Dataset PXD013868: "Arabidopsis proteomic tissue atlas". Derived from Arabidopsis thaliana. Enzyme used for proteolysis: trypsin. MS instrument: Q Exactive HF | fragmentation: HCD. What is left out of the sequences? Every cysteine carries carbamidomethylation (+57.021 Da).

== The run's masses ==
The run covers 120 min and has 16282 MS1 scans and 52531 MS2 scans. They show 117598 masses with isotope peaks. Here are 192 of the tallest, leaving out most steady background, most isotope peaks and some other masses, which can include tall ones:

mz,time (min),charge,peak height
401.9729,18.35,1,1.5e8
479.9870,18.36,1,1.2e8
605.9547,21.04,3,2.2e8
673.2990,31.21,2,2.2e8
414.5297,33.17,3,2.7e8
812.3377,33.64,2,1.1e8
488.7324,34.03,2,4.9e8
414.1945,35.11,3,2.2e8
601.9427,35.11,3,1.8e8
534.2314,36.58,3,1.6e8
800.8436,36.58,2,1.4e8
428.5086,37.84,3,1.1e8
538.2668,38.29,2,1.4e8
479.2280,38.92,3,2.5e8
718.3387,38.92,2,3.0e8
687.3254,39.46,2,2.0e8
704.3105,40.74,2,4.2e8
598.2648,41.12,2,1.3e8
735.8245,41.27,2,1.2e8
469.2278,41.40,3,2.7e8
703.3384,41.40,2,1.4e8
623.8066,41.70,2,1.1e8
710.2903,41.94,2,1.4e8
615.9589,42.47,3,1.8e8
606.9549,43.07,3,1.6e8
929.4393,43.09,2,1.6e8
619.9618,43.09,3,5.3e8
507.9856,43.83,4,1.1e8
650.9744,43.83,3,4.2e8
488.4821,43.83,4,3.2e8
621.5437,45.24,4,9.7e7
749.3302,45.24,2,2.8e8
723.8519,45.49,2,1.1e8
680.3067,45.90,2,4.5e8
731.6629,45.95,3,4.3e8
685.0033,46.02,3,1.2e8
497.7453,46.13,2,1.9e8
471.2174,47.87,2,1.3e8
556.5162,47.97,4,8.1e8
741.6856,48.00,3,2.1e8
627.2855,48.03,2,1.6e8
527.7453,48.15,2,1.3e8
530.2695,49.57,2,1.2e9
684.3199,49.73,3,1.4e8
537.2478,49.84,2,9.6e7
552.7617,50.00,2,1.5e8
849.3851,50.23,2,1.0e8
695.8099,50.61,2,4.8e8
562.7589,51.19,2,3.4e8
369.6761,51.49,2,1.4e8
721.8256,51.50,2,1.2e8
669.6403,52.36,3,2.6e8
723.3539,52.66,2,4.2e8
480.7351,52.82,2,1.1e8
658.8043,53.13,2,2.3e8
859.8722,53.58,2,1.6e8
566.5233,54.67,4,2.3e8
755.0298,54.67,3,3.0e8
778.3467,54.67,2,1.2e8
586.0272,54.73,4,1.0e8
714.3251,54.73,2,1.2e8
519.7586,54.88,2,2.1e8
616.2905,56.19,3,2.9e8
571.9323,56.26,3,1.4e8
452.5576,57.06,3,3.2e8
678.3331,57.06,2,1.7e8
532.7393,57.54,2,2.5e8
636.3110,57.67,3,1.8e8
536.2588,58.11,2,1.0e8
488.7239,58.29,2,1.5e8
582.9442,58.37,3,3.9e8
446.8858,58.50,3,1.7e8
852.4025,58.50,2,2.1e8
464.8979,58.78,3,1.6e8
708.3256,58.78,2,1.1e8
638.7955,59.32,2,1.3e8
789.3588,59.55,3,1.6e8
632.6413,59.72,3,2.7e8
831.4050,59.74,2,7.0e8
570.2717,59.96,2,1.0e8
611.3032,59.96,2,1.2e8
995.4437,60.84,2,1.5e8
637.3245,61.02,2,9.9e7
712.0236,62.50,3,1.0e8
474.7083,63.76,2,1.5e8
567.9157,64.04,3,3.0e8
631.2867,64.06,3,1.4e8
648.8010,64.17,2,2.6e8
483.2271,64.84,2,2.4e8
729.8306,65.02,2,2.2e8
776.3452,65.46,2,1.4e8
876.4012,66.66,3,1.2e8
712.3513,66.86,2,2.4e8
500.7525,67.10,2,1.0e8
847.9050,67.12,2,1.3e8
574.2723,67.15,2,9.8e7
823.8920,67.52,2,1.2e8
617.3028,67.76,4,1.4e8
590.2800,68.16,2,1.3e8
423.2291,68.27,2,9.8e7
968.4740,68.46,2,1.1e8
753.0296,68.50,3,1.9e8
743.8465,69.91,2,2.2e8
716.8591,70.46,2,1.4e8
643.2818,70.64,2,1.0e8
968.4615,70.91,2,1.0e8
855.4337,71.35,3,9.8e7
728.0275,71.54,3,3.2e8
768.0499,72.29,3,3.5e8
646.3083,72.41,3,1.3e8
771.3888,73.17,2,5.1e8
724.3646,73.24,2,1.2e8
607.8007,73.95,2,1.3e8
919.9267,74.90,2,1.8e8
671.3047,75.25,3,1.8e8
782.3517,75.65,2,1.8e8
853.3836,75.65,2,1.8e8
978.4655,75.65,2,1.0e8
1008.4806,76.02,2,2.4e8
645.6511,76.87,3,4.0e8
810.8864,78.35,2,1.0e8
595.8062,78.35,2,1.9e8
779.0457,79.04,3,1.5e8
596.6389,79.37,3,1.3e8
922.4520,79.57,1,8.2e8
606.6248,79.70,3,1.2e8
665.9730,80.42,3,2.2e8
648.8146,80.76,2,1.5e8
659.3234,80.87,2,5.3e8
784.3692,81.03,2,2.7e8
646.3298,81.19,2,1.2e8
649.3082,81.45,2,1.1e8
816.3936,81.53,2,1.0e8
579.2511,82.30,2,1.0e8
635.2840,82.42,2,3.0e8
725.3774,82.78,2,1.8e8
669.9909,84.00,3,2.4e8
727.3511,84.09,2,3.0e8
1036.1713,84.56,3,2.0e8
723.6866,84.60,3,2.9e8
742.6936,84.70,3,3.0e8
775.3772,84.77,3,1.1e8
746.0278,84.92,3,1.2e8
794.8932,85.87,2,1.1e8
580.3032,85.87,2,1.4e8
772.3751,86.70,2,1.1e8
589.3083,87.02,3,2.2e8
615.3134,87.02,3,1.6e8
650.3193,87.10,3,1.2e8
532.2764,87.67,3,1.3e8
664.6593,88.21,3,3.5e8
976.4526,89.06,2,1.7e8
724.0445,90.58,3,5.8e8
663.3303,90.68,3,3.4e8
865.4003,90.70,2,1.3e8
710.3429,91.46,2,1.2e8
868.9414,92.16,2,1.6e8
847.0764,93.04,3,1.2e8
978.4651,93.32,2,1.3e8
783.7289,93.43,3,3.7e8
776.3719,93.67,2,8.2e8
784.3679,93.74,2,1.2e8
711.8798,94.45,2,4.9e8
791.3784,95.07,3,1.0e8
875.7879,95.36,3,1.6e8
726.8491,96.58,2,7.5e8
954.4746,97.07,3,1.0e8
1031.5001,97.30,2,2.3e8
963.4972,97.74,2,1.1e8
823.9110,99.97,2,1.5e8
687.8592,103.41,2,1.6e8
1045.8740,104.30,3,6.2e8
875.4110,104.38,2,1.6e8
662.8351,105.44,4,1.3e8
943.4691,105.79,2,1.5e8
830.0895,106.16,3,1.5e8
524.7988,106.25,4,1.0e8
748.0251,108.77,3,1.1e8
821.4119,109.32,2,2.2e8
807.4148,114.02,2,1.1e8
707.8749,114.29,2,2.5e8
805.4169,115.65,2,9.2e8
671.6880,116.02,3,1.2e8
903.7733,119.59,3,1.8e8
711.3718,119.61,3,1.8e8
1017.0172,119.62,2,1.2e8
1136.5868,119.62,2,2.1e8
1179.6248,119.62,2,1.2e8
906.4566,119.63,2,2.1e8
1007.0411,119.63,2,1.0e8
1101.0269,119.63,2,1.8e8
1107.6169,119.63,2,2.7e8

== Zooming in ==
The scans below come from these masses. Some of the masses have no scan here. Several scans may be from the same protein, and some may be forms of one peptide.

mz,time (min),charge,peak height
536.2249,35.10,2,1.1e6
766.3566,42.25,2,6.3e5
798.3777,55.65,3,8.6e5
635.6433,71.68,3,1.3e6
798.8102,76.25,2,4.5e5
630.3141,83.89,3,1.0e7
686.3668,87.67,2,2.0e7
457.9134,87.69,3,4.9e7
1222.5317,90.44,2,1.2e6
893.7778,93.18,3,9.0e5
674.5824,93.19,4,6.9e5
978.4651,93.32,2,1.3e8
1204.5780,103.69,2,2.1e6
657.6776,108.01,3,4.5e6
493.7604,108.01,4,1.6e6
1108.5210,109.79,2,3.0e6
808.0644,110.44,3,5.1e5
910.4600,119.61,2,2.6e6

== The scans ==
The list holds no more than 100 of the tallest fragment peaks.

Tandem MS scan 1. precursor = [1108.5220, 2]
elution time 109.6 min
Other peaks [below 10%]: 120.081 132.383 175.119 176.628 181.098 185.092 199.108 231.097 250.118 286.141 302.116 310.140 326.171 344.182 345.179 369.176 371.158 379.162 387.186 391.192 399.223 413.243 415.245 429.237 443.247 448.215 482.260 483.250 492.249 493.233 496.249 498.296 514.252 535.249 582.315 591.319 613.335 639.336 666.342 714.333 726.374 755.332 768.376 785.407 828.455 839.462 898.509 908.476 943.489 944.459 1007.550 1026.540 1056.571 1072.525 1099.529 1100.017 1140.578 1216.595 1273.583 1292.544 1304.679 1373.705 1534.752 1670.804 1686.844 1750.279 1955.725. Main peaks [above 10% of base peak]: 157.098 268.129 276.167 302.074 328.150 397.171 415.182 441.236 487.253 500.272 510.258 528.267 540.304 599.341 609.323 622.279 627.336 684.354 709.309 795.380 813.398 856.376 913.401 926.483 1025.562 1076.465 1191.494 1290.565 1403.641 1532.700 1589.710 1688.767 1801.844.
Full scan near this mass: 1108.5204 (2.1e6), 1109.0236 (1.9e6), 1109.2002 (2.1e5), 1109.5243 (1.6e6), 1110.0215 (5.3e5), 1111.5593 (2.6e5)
Possible sequences:
- SPTELVGELVDYGFSSSGDTR | 99%
Protein: Pre-mRNA-splicing factor ATP-dependent RNA helicase DEAH1 (ESP3, Q8VY00)
Assigned peaks:
120.081,imm(F)
157.098,a2
175.119,y1
181.098,int PT-H2O
185.092,b2
199.108,int PT
231.097,int TE
268.129,b3-H2O
276.167,y2
286.141,b3
310.140,int PTE-H2O
326.171,int TEL-H2O
328.150,int PTE
344.182,int TEL
379.162,int GFSS
387.186,a4
391.192,y3
397.171,b4-H2O
399.223,int ELVG
415.182,b4
441.236,int PTEL
443.247,int TELV
448.215,y4
500.272,a5
510.258,b5-H2O
528.267,b5
535.249,y5
540.304,int PTELV
599.341,a6
609.323,b6-H2O
622.279,y6
627.336,b6
666.342,b7-H2O
684.354,b7
709.309,y7
785.407,a8
795.380,b8-H2O
813.398,b8
856.376,y8
908.476,b9-H2O
913.401,y9
926.483,b9
1007.550,b10-H2O
1076.465,y10
1100.017,precursor-NH3(2+)
1140.578,b11
1191.494,y11
1290.565,y12
1403.641,y13
1532.700,y14
1589.710,y15
1688.767,y16
1801.844,y17

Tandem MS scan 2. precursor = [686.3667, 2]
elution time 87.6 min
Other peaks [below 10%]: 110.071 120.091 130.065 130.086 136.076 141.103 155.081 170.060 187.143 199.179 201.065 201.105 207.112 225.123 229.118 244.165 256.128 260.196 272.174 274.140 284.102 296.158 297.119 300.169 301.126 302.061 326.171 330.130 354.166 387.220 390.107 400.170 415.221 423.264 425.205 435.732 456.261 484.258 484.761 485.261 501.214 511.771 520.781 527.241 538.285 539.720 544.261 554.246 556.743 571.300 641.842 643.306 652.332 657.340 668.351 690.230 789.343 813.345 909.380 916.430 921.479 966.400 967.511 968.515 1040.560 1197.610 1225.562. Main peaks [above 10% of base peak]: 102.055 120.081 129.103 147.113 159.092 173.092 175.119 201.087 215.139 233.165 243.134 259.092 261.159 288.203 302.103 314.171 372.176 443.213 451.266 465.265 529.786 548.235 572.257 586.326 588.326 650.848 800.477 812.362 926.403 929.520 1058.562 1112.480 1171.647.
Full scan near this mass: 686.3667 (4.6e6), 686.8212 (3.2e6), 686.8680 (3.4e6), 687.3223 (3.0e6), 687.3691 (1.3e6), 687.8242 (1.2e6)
Possible sequences:
- AELEEIVHYLR | 99%
Protein: ATP-dependent zinc metalloprotease FTSH 4, mitochondrial (FTSH4, O80983)
Assigned peaks:
102.055,imm(E)
110.071,imm(H)
136.076,imm(Y)
173.092,a2
175.119,y1
201.087,b2
215.139,int EL-CO
225.123,int EL-H2O
243.134,int EL
259.092,int EE
288.203,y2
296.158,b3-H2O
314.171,b3
354.166,int ELE-H2O
372.176,int ELE
415.221,a4
425.205,b4-H2O
443.213,b4
451.266,y3
456.261,y7-H2O(2+)
465.265,y7(2+)
485.261,int LEEI
520.781,y8-H2O(2+)
529.786,y8(2+)
544.261,a5
554.246,b5-H2O
571.300,y4-NH3
572.257,b5
586.326,y9(2+)
588.326,y4
641.842,y10-H2O(2+)
650.848,y10(2+)
800.477,y6
929.520,y7
1040.560,y8-H2O
1058.562,y8
1171.647,y9
1197.610,b10
Likely also present: FLWNCNDYLK, 2+, precursor 686.82. Ions: y1 147.113, y2 260.196, b2 261.159, y4 538.285, y5 652.332, y6 812.362, y7 926.403, y8 1112.480, y9 1225.562

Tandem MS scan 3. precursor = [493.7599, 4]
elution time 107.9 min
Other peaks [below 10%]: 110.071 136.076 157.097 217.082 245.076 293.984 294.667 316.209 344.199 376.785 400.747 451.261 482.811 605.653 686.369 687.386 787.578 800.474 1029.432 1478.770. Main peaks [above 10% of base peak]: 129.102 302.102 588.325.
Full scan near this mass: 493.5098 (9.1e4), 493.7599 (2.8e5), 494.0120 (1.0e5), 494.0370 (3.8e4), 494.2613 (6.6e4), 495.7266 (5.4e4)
Possible sequences:
- GVDEAKAELEEIVHYLR as its M+1 isotope | 90%
Protein: ATP-dependent zinc metalloprotease FTSH 4, mitochondrial (FTSH4, O80983)
Assigned peaks:
110.071,imm(H)
129.102,a2
136.076,imm(Y)
157.097,b2
217.082,int DE-CO
245.076,int DE
294.667,y4(2+)
344.199,y5(2+)
400.747,y6(2+)
451.261,y3
588.325,y4
605.653,y15(3+)
686.369,y11(2+)
687.386,y5
800.474,y6

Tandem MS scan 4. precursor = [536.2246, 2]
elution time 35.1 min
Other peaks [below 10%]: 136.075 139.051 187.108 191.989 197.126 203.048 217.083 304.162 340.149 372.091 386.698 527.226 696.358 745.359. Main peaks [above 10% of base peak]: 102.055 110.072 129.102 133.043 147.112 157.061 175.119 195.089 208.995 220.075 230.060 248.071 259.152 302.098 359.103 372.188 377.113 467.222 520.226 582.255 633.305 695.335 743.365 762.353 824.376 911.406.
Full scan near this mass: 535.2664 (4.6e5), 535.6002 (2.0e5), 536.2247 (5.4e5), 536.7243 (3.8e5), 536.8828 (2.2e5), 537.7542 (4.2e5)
Possible sequences:
- CSEIDYER | 99%
Protein: hypothetical protein (AT9943_LOCUS1605, A0A7G2DRL6)
Assigned peaks:
102.055,imm(E)
133.043,a1
136.075,imm(Y)
175.119,y1
217.083,int SE
220.075,a2
230.060,b2-H2O
248.071,b2
304.162,y2
359.103,b3-H2O
377.113,b3
467.222,y3
527.226,precursor-H2O(2+)
582.255,y4
695.335,y5
824.376,y6
911.406,y7

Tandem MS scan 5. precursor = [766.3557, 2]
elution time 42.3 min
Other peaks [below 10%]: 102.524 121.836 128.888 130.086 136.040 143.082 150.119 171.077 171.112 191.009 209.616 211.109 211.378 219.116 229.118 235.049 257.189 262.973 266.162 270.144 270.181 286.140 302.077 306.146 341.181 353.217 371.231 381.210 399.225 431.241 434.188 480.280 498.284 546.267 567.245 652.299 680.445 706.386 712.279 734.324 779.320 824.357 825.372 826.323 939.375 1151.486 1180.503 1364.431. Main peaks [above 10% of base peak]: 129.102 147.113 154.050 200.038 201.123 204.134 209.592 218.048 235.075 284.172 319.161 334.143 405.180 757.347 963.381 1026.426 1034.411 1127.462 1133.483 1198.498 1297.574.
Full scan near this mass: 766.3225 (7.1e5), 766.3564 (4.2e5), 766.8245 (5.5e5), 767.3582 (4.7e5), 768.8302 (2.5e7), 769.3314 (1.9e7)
Possible sequences:
- EVGLVAHNYDDN[+0.9840]GK | 99%
Protein: ATP-dependent zinc metalloprotease FTSH 4, mitochondrial (FTSH4, O80983)
Assigned peaks:
129.102,y1-H2O
130.086,y1-NH3
147.113,y1
201.123,a2
204.134,y2
211.109,b2-H2O
229.118,b2
270.181,int VGL
286.140,b3
319.161,y3
371.231,a4
381.210,b4-H2O
399.225,b4
434.188,y4
480.280,b5-H2O
567.245,y10(2+)
652.299,y12(2+)
706.386,b7
712.279,y6
757.347,precursor-H2O(2+)
826.323,y7
963.381,y8
1034.411,y9
1133.483,y10

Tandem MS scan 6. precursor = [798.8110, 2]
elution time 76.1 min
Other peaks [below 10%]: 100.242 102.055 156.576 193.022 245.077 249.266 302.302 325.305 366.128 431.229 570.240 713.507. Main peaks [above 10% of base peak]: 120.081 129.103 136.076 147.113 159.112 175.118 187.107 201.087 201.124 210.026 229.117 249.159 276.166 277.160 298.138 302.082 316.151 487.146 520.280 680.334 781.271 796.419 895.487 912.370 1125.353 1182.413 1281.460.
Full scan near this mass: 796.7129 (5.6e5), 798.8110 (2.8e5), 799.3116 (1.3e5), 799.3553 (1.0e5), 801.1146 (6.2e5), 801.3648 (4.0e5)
Possible sequences:
- VSEEDDGSESEEER | 35%
Protein: Pre-mRNA-splicing factor ATP-dependent RNA helicase DEAH1 (ESP3, Q8VY00), if the peptide is right
Assigned peaks:
102.055,imm(E)
159.112,a2
175.118,y1
187.107,b2
298.138,b3-H2O
316.151,b3
1281.460,y11

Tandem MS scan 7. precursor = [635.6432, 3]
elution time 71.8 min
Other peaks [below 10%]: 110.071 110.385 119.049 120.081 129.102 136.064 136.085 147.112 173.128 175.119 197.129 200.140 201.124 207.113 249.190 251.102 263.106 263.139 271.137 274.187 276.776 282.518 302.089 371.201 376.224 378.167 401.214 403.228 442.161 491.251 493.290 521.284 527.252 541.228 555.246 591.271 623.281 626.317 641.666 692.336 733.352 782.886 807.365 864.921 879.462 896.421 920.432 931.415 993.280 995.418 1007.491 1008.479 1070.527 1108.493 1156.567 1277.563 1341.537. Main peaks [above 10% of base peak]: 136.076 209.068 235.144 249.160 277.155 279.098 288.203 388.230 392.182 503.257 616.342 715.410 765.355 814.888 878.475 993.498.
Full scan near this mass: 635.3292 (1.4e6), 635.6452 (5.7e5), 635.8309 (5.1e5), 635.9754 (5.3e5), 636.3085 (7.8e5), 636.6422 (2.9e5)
Possible sequences:
- LYVGNLHINM[+15.9949]SEDDLR | 99%
Protein: Splicing factor, CC1-like protein (At2g16940, F4ILE1)
Assigned peaks:
110.071,imm(H)
136.076,imm(Y)
175.119,y1
249.160,a2
277.155,b2
288.203,y2
376.224,b3
403.228,y3
623.281,y10(2+)
733.352,y13-CH4SO(2+)
765.355,y13(2+)
782.886,y14-CH4SO(2+)
814.888,y14(2+)
896.421,y15(2+)
931.415,y8-CH4SO
995.418,y8
1108.493,y9

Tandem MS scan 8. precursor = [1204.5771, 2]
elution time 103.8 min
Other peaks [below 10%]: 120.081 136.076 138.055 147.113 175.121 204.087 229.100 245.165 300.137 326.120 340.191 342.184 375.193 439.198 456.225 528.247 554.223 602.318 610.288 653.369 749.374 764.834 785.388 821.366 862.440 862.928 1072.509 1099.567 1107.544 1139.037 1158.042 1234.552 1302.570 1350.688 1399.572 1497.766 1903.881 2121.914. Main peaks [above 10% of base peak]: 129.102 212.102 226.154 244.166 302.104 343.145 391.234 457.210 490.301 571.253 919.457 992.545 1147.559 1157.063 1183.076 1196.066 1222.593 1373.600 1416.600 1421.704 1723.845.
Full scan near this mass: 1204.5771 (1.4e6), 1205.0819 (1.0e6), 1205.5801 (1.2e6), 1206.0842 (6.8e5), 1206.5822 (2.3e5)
Possible sequences:
- [+43.0058]-APMIDNPEFKDDPELYVFPK | 80%
Protein: Calreticulin-1 (CRT1, O04151), if the peptide is right
Assigned peaks:
120.081,imm(F)
129.102,y1-H2O
136.076,imm(Y)
147.113,y1
212.102,b2
226.154,y2-H2O
229.100,int PM
244.166,y2
342.184,int PMI
343.145,b3
391.234,y3
456.225,b4
457.210,int PMID
490.301,y4
571.253,b5
602.318,int PELYV
653.369,y5
749.374,y12(2+)
862.440,y14(2+)
919.457,y15(2+)
992.545,y8
1139.037,y19-NH3(2+)
1147.559,y19(2+)
1196.066,precursor-NH3(2+)
1222.593,y10
1350.688,y11
1399.572,b12-NH3
1416.600,b12
1497.766,y12
1723.845,y14

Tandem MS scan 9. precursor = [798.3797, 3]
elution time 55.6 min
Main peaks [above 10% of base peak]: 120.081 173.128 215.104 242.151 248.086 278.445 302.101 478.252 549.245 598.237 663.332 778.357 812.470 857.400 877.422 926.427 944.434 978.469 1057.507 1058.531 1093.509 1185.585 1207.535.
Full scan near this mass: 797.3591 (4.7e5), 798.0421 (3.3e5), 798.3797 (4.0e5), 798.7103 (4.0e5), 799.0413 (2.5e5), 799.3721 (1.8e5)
Possible sequences:
- EEVRDDISLQNDTVDANETTK as its M+1 isotope | 99%
Protein: Uncharacterized protein (At1g24160, A0A654EEG3)
Assigned peaks:
215.104,int VD
242.151,int LQ
478.252,y4
663.332,y6
778.357,y7
857.400,b7
877.422,y8
926.427,b8-H2O
944.434,b8
978.469,y9
1057.507,b9
1058.531,y19-H2O(2+)
1093.509,y10
1185.585,b10
1207.535,y11

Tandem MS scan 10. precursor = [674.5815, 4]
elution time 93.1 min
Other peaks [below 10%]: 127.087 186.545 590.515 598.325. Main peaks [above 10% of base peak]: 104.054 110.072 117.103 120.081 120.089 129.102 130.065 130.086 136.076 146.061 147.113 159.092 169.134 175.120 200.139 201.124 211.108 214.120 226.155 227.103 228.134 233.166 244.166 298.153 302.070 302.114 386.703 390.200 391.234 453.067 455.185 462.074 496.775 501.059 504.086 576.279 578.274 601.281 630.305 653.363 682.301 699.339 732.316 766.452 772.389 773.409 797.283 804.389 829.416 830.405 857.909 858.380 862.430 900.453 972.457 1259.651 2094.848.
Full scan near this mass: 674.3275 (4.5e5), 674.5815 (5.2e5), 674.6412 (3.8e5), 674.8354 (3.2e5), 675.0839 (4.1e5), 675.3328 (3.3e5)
Possible sequences:
- WKAPM[+15.9949]IDNPEFKDDPELYVFPK | 90%
Protein: Calreticulin-1 (CRT1, O04151)
Assigned peaks:
104.054,imm(M)
120.081,imm(F)
129.102,y1-H2O
130.086,y1-NH3
136.076,imm(Y)
147.113,y1
159.092,imm(W)
226.155,y2-H2O
244.166,y2
298.153,b2-NH3
391.234,y3
496.775,y8(2+)
630.305,b5
653.363,y5
732.316,int PEFKDD
766.452,y6
862.430,y14(2+)
972.457,b8

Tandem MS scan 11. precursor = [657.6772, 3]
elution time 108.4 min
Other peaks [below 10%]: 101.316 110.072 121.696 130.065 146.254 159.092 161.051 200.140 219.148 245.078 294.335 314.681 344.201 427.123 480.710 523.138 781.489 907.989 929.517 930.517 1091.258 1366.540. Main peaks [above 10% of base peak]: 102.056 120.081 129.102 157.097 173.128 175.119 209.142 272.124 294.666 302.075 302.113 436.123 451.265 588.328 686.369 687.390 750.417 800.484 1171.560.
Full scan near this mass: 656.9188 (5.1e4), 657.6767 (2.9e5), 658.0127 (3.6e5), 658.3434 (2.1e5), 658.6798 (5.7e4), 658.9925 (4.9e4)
Compared with scan 2, the neutral mass is about 599.29 Da heavier. The peaks in common include scan 2's y1, y3, y4, y6 and y7. Shifted by that mass: that scan's b5 to 1171.560 (b11 here).
Possible sequences:
- GVDEAKAELEEIVHYLR | 99%
Protein: ATP-dependent zinc metalloprotease FTSH 4, mitochondrial (FTSH4, O80983)
Assigned peaks:
102.056,imm(E)
110.072,imm(H)
129.102,a2
157.097,b2
175.119,y1
200.140,int AK
245.078,int DE
272.124,b3
294.666,y4(2+)
344.201,y5(2+)
451.265,y3
588.328,y4
686.369,y11(2+)
687.390,y5
750.417,y12(2+)
800.484,y6
929.517,y7
1171.560,b11

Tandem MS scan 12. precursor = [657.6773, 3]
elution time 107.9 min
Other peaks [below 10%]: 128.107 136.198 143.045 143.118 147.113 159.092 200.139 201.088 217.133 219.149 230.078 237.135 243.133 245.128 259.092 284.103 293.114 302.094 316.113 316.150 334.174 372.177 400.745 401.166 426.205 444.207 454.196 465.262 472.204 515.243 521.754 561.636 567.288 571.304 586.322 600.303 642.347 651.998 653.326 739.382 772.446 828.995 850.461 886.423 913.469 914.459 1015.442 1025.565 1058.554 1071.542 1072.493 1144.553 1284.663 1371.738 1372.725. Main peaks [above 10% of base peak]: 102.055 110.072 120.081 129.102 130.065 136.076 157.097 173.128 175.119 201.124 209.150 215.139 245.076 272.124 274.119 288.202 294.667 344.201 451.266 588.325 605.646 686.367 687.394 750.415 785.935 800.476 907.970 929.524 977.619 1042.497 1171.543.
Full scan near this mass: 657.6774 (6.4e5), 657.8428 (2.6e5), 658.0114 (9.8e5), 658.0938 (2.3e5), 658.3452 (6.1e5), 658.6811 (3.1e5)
The same precursor as scan 11. Shared peaks include that scan's y4, y4(2+), y5, y5(2+), y6, y7, y11(2+) and y12(2+).
Possible sequences:
- GVDEAKAELEEIVHYLR | 99%
Protein: ATP-dependent zinc metalloprotease FTSH 4, mitochondrial (FTSH4, O80983)
Assigned peaks:
102.055,imm(E)
110.072,imm(H)
129.102,a2
136.076,imm(Y)
157.097,b2
175.119,y1
200.139,int AK
201.088,int EA
215.139,int EL-CO
237.135,int VH
243.133,int EL
245.076,int DE
259.092,int EE
272.124,b3
288.202,y2
294.667,y4(2+)
316.113,int DEA
344.201,y5(2+)
372.177,int ELE
400.745,y6(2+)
401.166,b4
444.207,a5
451.266,y3
454.196,b5-H2O
465.262,y7(2+)
472.204,b5
521.754,b10(2+)
571.304,y4-NH3
586.322,y9(2+)
588.325,y4
600.303,b6
605.646,y15(3+)
651.998,precursor-NH3(3+)
653.326,b7-H2O
686.367,y11(2+)
687.394,y5
750.415,y12(2+)
785.935,y13(2+)
800.476,y6
850.461,y14(2+)
907.970,y15(2+)
913.469,b9
929.524,y7
1042.497,b10
1058.554,y8
1171.543,b11
1371.738,y11

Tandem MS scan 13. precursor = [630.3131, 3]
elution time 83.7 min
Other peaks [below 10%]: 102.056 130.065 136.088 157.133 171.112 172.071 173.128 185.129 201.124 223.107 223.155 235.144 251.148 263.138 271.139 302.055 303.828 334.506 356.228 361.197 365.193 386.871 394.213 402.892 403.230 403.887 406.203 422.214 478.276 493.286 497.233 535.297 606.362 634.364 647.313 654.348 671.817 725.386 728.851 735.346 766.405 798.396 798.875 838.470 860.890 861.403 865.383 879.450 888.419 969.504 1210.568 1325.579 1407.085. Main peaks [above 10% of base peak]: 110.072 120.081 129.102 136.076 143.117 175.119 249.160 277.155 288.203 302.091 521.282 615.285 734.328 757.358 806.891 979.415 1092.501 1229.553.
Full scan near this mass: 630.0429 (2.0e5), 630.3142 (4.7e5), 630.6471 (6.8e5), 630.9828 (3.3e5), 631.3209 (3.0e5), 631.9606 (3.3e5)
Compared with scan 7, the neutral mass is about 15.99 Da lighter. The peaks in common include that scan's b2, y1, y2 and y3. Shifted by that mass, divided by the ion's charge: scan 7's y8 to 979.415, y9 to 1092.501, y10(2+) to 615.285, y13(2+) to 757.358, y14(2+) to 806.891.
Possible sequences:
- LYVGNLHINMSEDDLR | 99%
Protein: Splicing factor, CC1-like protein (At2g16940, F4ILE1)
Assigned peaks:
102.056,imm(E)
110.072,imm(H)
136.076,imm(Y)
172.071,int GN
175.119,y1
223.155,int LH-CO
235.144,int YV-CO
249.160,a2
251.148,int LH
263.138,int YV
271.139,int VGN
277.155,b2
288.203,y2
365.193,int NLH
403.230,y3
422.214,int GNLH
478.276,int NLHI
615.285,y10(2+)
728.851,y12(2+)
734.328,y6
735.346,b13-NH3(2+)
757.358,y13(2+)
806.891,y14(2+)
888.419,y15(2+)
979.415,y8
1092.501,y9
1229.553,y10

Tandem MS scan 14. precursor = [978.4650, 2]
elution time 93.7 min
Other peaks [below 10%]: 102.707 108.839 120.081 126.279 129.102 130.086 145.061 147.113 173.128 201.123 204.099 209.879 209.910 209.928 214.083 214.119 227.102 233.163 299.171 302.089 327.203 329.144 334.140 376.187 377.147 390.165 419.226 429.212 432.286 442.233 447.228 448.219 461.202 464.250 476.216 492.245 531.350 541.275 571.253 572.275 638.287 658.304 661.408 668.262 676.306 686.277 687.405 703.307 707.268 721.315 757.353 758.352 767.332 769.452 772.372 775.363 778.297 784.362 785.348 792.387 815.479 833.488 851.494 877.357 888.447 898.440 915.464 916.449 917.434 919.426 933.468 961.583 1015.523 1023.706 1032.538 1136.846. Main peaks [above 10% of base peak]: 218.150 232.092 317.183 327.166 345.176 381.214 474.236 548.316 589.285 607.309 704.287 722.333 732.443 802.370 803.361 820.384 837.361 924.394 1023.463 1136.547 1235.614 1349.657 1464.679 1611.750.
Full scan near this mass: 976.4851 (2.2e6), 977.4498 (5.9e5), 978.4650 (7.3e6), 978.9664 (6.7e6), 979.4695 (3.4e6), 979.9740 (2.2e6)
Possible sequences:
- SGSLFDNVLVSDDPEYAK | 99%
Protein: Calreticulin-1 (CRT1, O04151)
Assigned peaks:
120.081,imm(F)
129.102,y1-H2O
130.086,y1-NH3
145.061,b2
147.113,y1
201.123,y2-NH3
204.099,a3
214.083,b3-H2O
214.119,int NV
218.150,y2
227.102,int PE
232.092,b3
317.183,a4
327.166,b4-H2O
327.203,int NVL
329.144,int DNV
345.176,b4
376.187,int LFD
377.147,int FDN
381.214,y3
390.165,int PEY
461.202,int PEYA
464.250,a5
474.236,b5-H2O
476.216,int FDNV
492.245,b5
607.309,y5
703.307,b7-H2O
704.287,b7-NH3
721.315,b7
722.333,y6
792.387,a8
802.370,b8-H2O
803.361,b8-NH3
820.384,b8
837.361,y7
915.464,b9-H2O
916.449,b9-NH3
924.394,y8
933.468,b9
1023.463,y9
1032.538,b10
1136.547,y10
1235.614,y11
1349.657,y12
1464.679,y13
1611.750,y14

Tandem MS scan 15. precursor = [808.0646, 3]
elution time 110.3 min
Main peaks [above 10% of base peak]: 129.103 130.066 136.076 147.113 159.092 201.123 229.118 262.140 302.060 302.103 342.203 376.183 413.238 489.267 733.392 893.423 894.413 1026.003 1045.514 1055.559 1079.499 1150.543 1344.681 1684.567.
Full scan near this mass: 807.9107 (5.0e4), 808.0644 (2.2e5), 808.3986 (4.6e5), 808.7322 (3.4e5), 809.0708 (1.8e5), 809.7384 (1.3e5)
Possible sequences:
- DLLAKPEYDVQAWCMLLNDK | 99%
Protein: E3 SUMO-protein ligase SIZ1 (SIZ1, Q680Q4)
Assigned peaks:
129.103,y1-H2O
136.076,imm(Y)
147.113,y1
159.092,imm(W)
201.123,a2
229.118,b2
262.140,y2
342.203,b3
376.183,y3
413.238,b4
489.267,y4
733.392,y6
893.423,y7
1045.514,b9
1079.499,y8
1150.543,y9

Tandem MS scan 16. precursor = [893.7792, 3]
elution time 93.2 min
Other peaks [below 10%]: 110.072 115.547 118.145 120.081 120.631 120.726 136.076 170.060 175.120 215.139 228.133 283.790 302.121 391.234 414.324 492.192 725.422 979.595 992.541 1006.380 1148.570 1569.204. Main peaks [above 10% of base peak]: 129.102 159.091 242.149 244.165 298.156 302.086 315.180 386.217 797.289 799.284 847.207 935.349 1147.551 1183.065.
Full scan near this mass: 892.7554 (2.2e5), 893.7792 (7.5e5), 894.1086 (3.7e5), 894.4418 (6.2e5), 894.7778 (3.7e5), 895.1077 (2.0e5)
Possible sequences:
- WKAPMIDNPEFKDDPELYVFPK | 60%
Protein: Calreticulin-1 (CRT1, O04151), if the peptide is right
Assigned peaks:
120.081,imm(F)
129.102,y1-H2O
136.076,imm(Y)
159.091,imm(W)
244.165,y2
298.156,b2-NH3
315.180,b2
386.217,b3
391.234,y3
992.541,y8
1147.551,y19(2+)
1183.065,y20(2+)

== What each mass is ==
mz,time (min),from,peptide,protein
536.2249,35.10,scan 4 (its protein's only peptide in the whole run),CSEIDYER,hypothetical protein (A0A7G2DRL6) (rests on one peptide)
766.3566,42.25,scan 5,EVGLVAHNYDDN[+0.9840]GK,FTSH4
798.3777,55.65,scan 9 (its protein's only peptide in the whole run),EEVRDDISLQNDTVDANETTK as its M+1 isotope,Uncharacterized protein (A0A654EEG3) (rests on one peptide)
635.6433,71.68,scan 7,LYVGNLHINM[+15.9949]SEDDLR,"Splicing factor, CC1-like protein (F4ILE1)"
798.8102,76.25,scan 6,VSEEDDGSESEEER (only a guess),"ESP3, if the peptide is right"
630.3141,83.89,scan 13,LYVGNLHINMSEDDLR,"Splicing factor, CC1-like protein (F4ILE1)"
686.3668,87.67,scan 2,AELEEIVHYLR,FTSH4
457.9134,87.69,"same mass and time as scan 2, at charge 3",AELEEIVHYLR,FTSH4
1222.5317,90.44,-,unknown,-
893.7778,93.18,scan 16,WKAPMIDNPEFKDDPELYVFPK (uncertain),"CRT1, if the peptide is right"
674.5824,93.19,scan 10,WKAPM[+15.9949]IDNPEFKDDPELYVFPK,CRT1
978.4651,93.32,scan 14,SGSLFDNVLVSDDPEYAK,CRT1
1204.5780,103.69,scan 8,[+43.0058]-APMIDNPEFKDDPELYVFPK (uncertain),"CRT1, if the peptide is right"
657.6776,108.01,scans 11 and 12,GVDEAKAELEEIVHYLR,FTSH4
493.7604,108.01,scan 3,GVDEAKAELEEIVHYLR as its M+1 isotope,FTSH4
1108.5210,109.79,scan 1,SPTELVGELVDYGFSSSGDTR,ESP3
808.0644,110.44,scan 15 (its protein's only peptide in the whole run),DLLAKPEYDVQAWCMLLNDK,SIZ1 (rests on one peptide)
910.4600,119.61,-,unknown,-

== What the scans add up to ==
- Scans 2, 3, 5, 11 and 12: 3 peptides of ATP-dependent zinc metalloprotease FTSH 4, mitochondrial (FTSH4, O80983). These scans cover residues 231-247 and 584-597 of its 717 residues.
- Scans 10 and 14: 2 peptides of Calreticulin-1 (CRT1, O04151). These scans cover residues 293-314 and 327-344 of its 425 residues. Scans 8 and 16 may belong here too.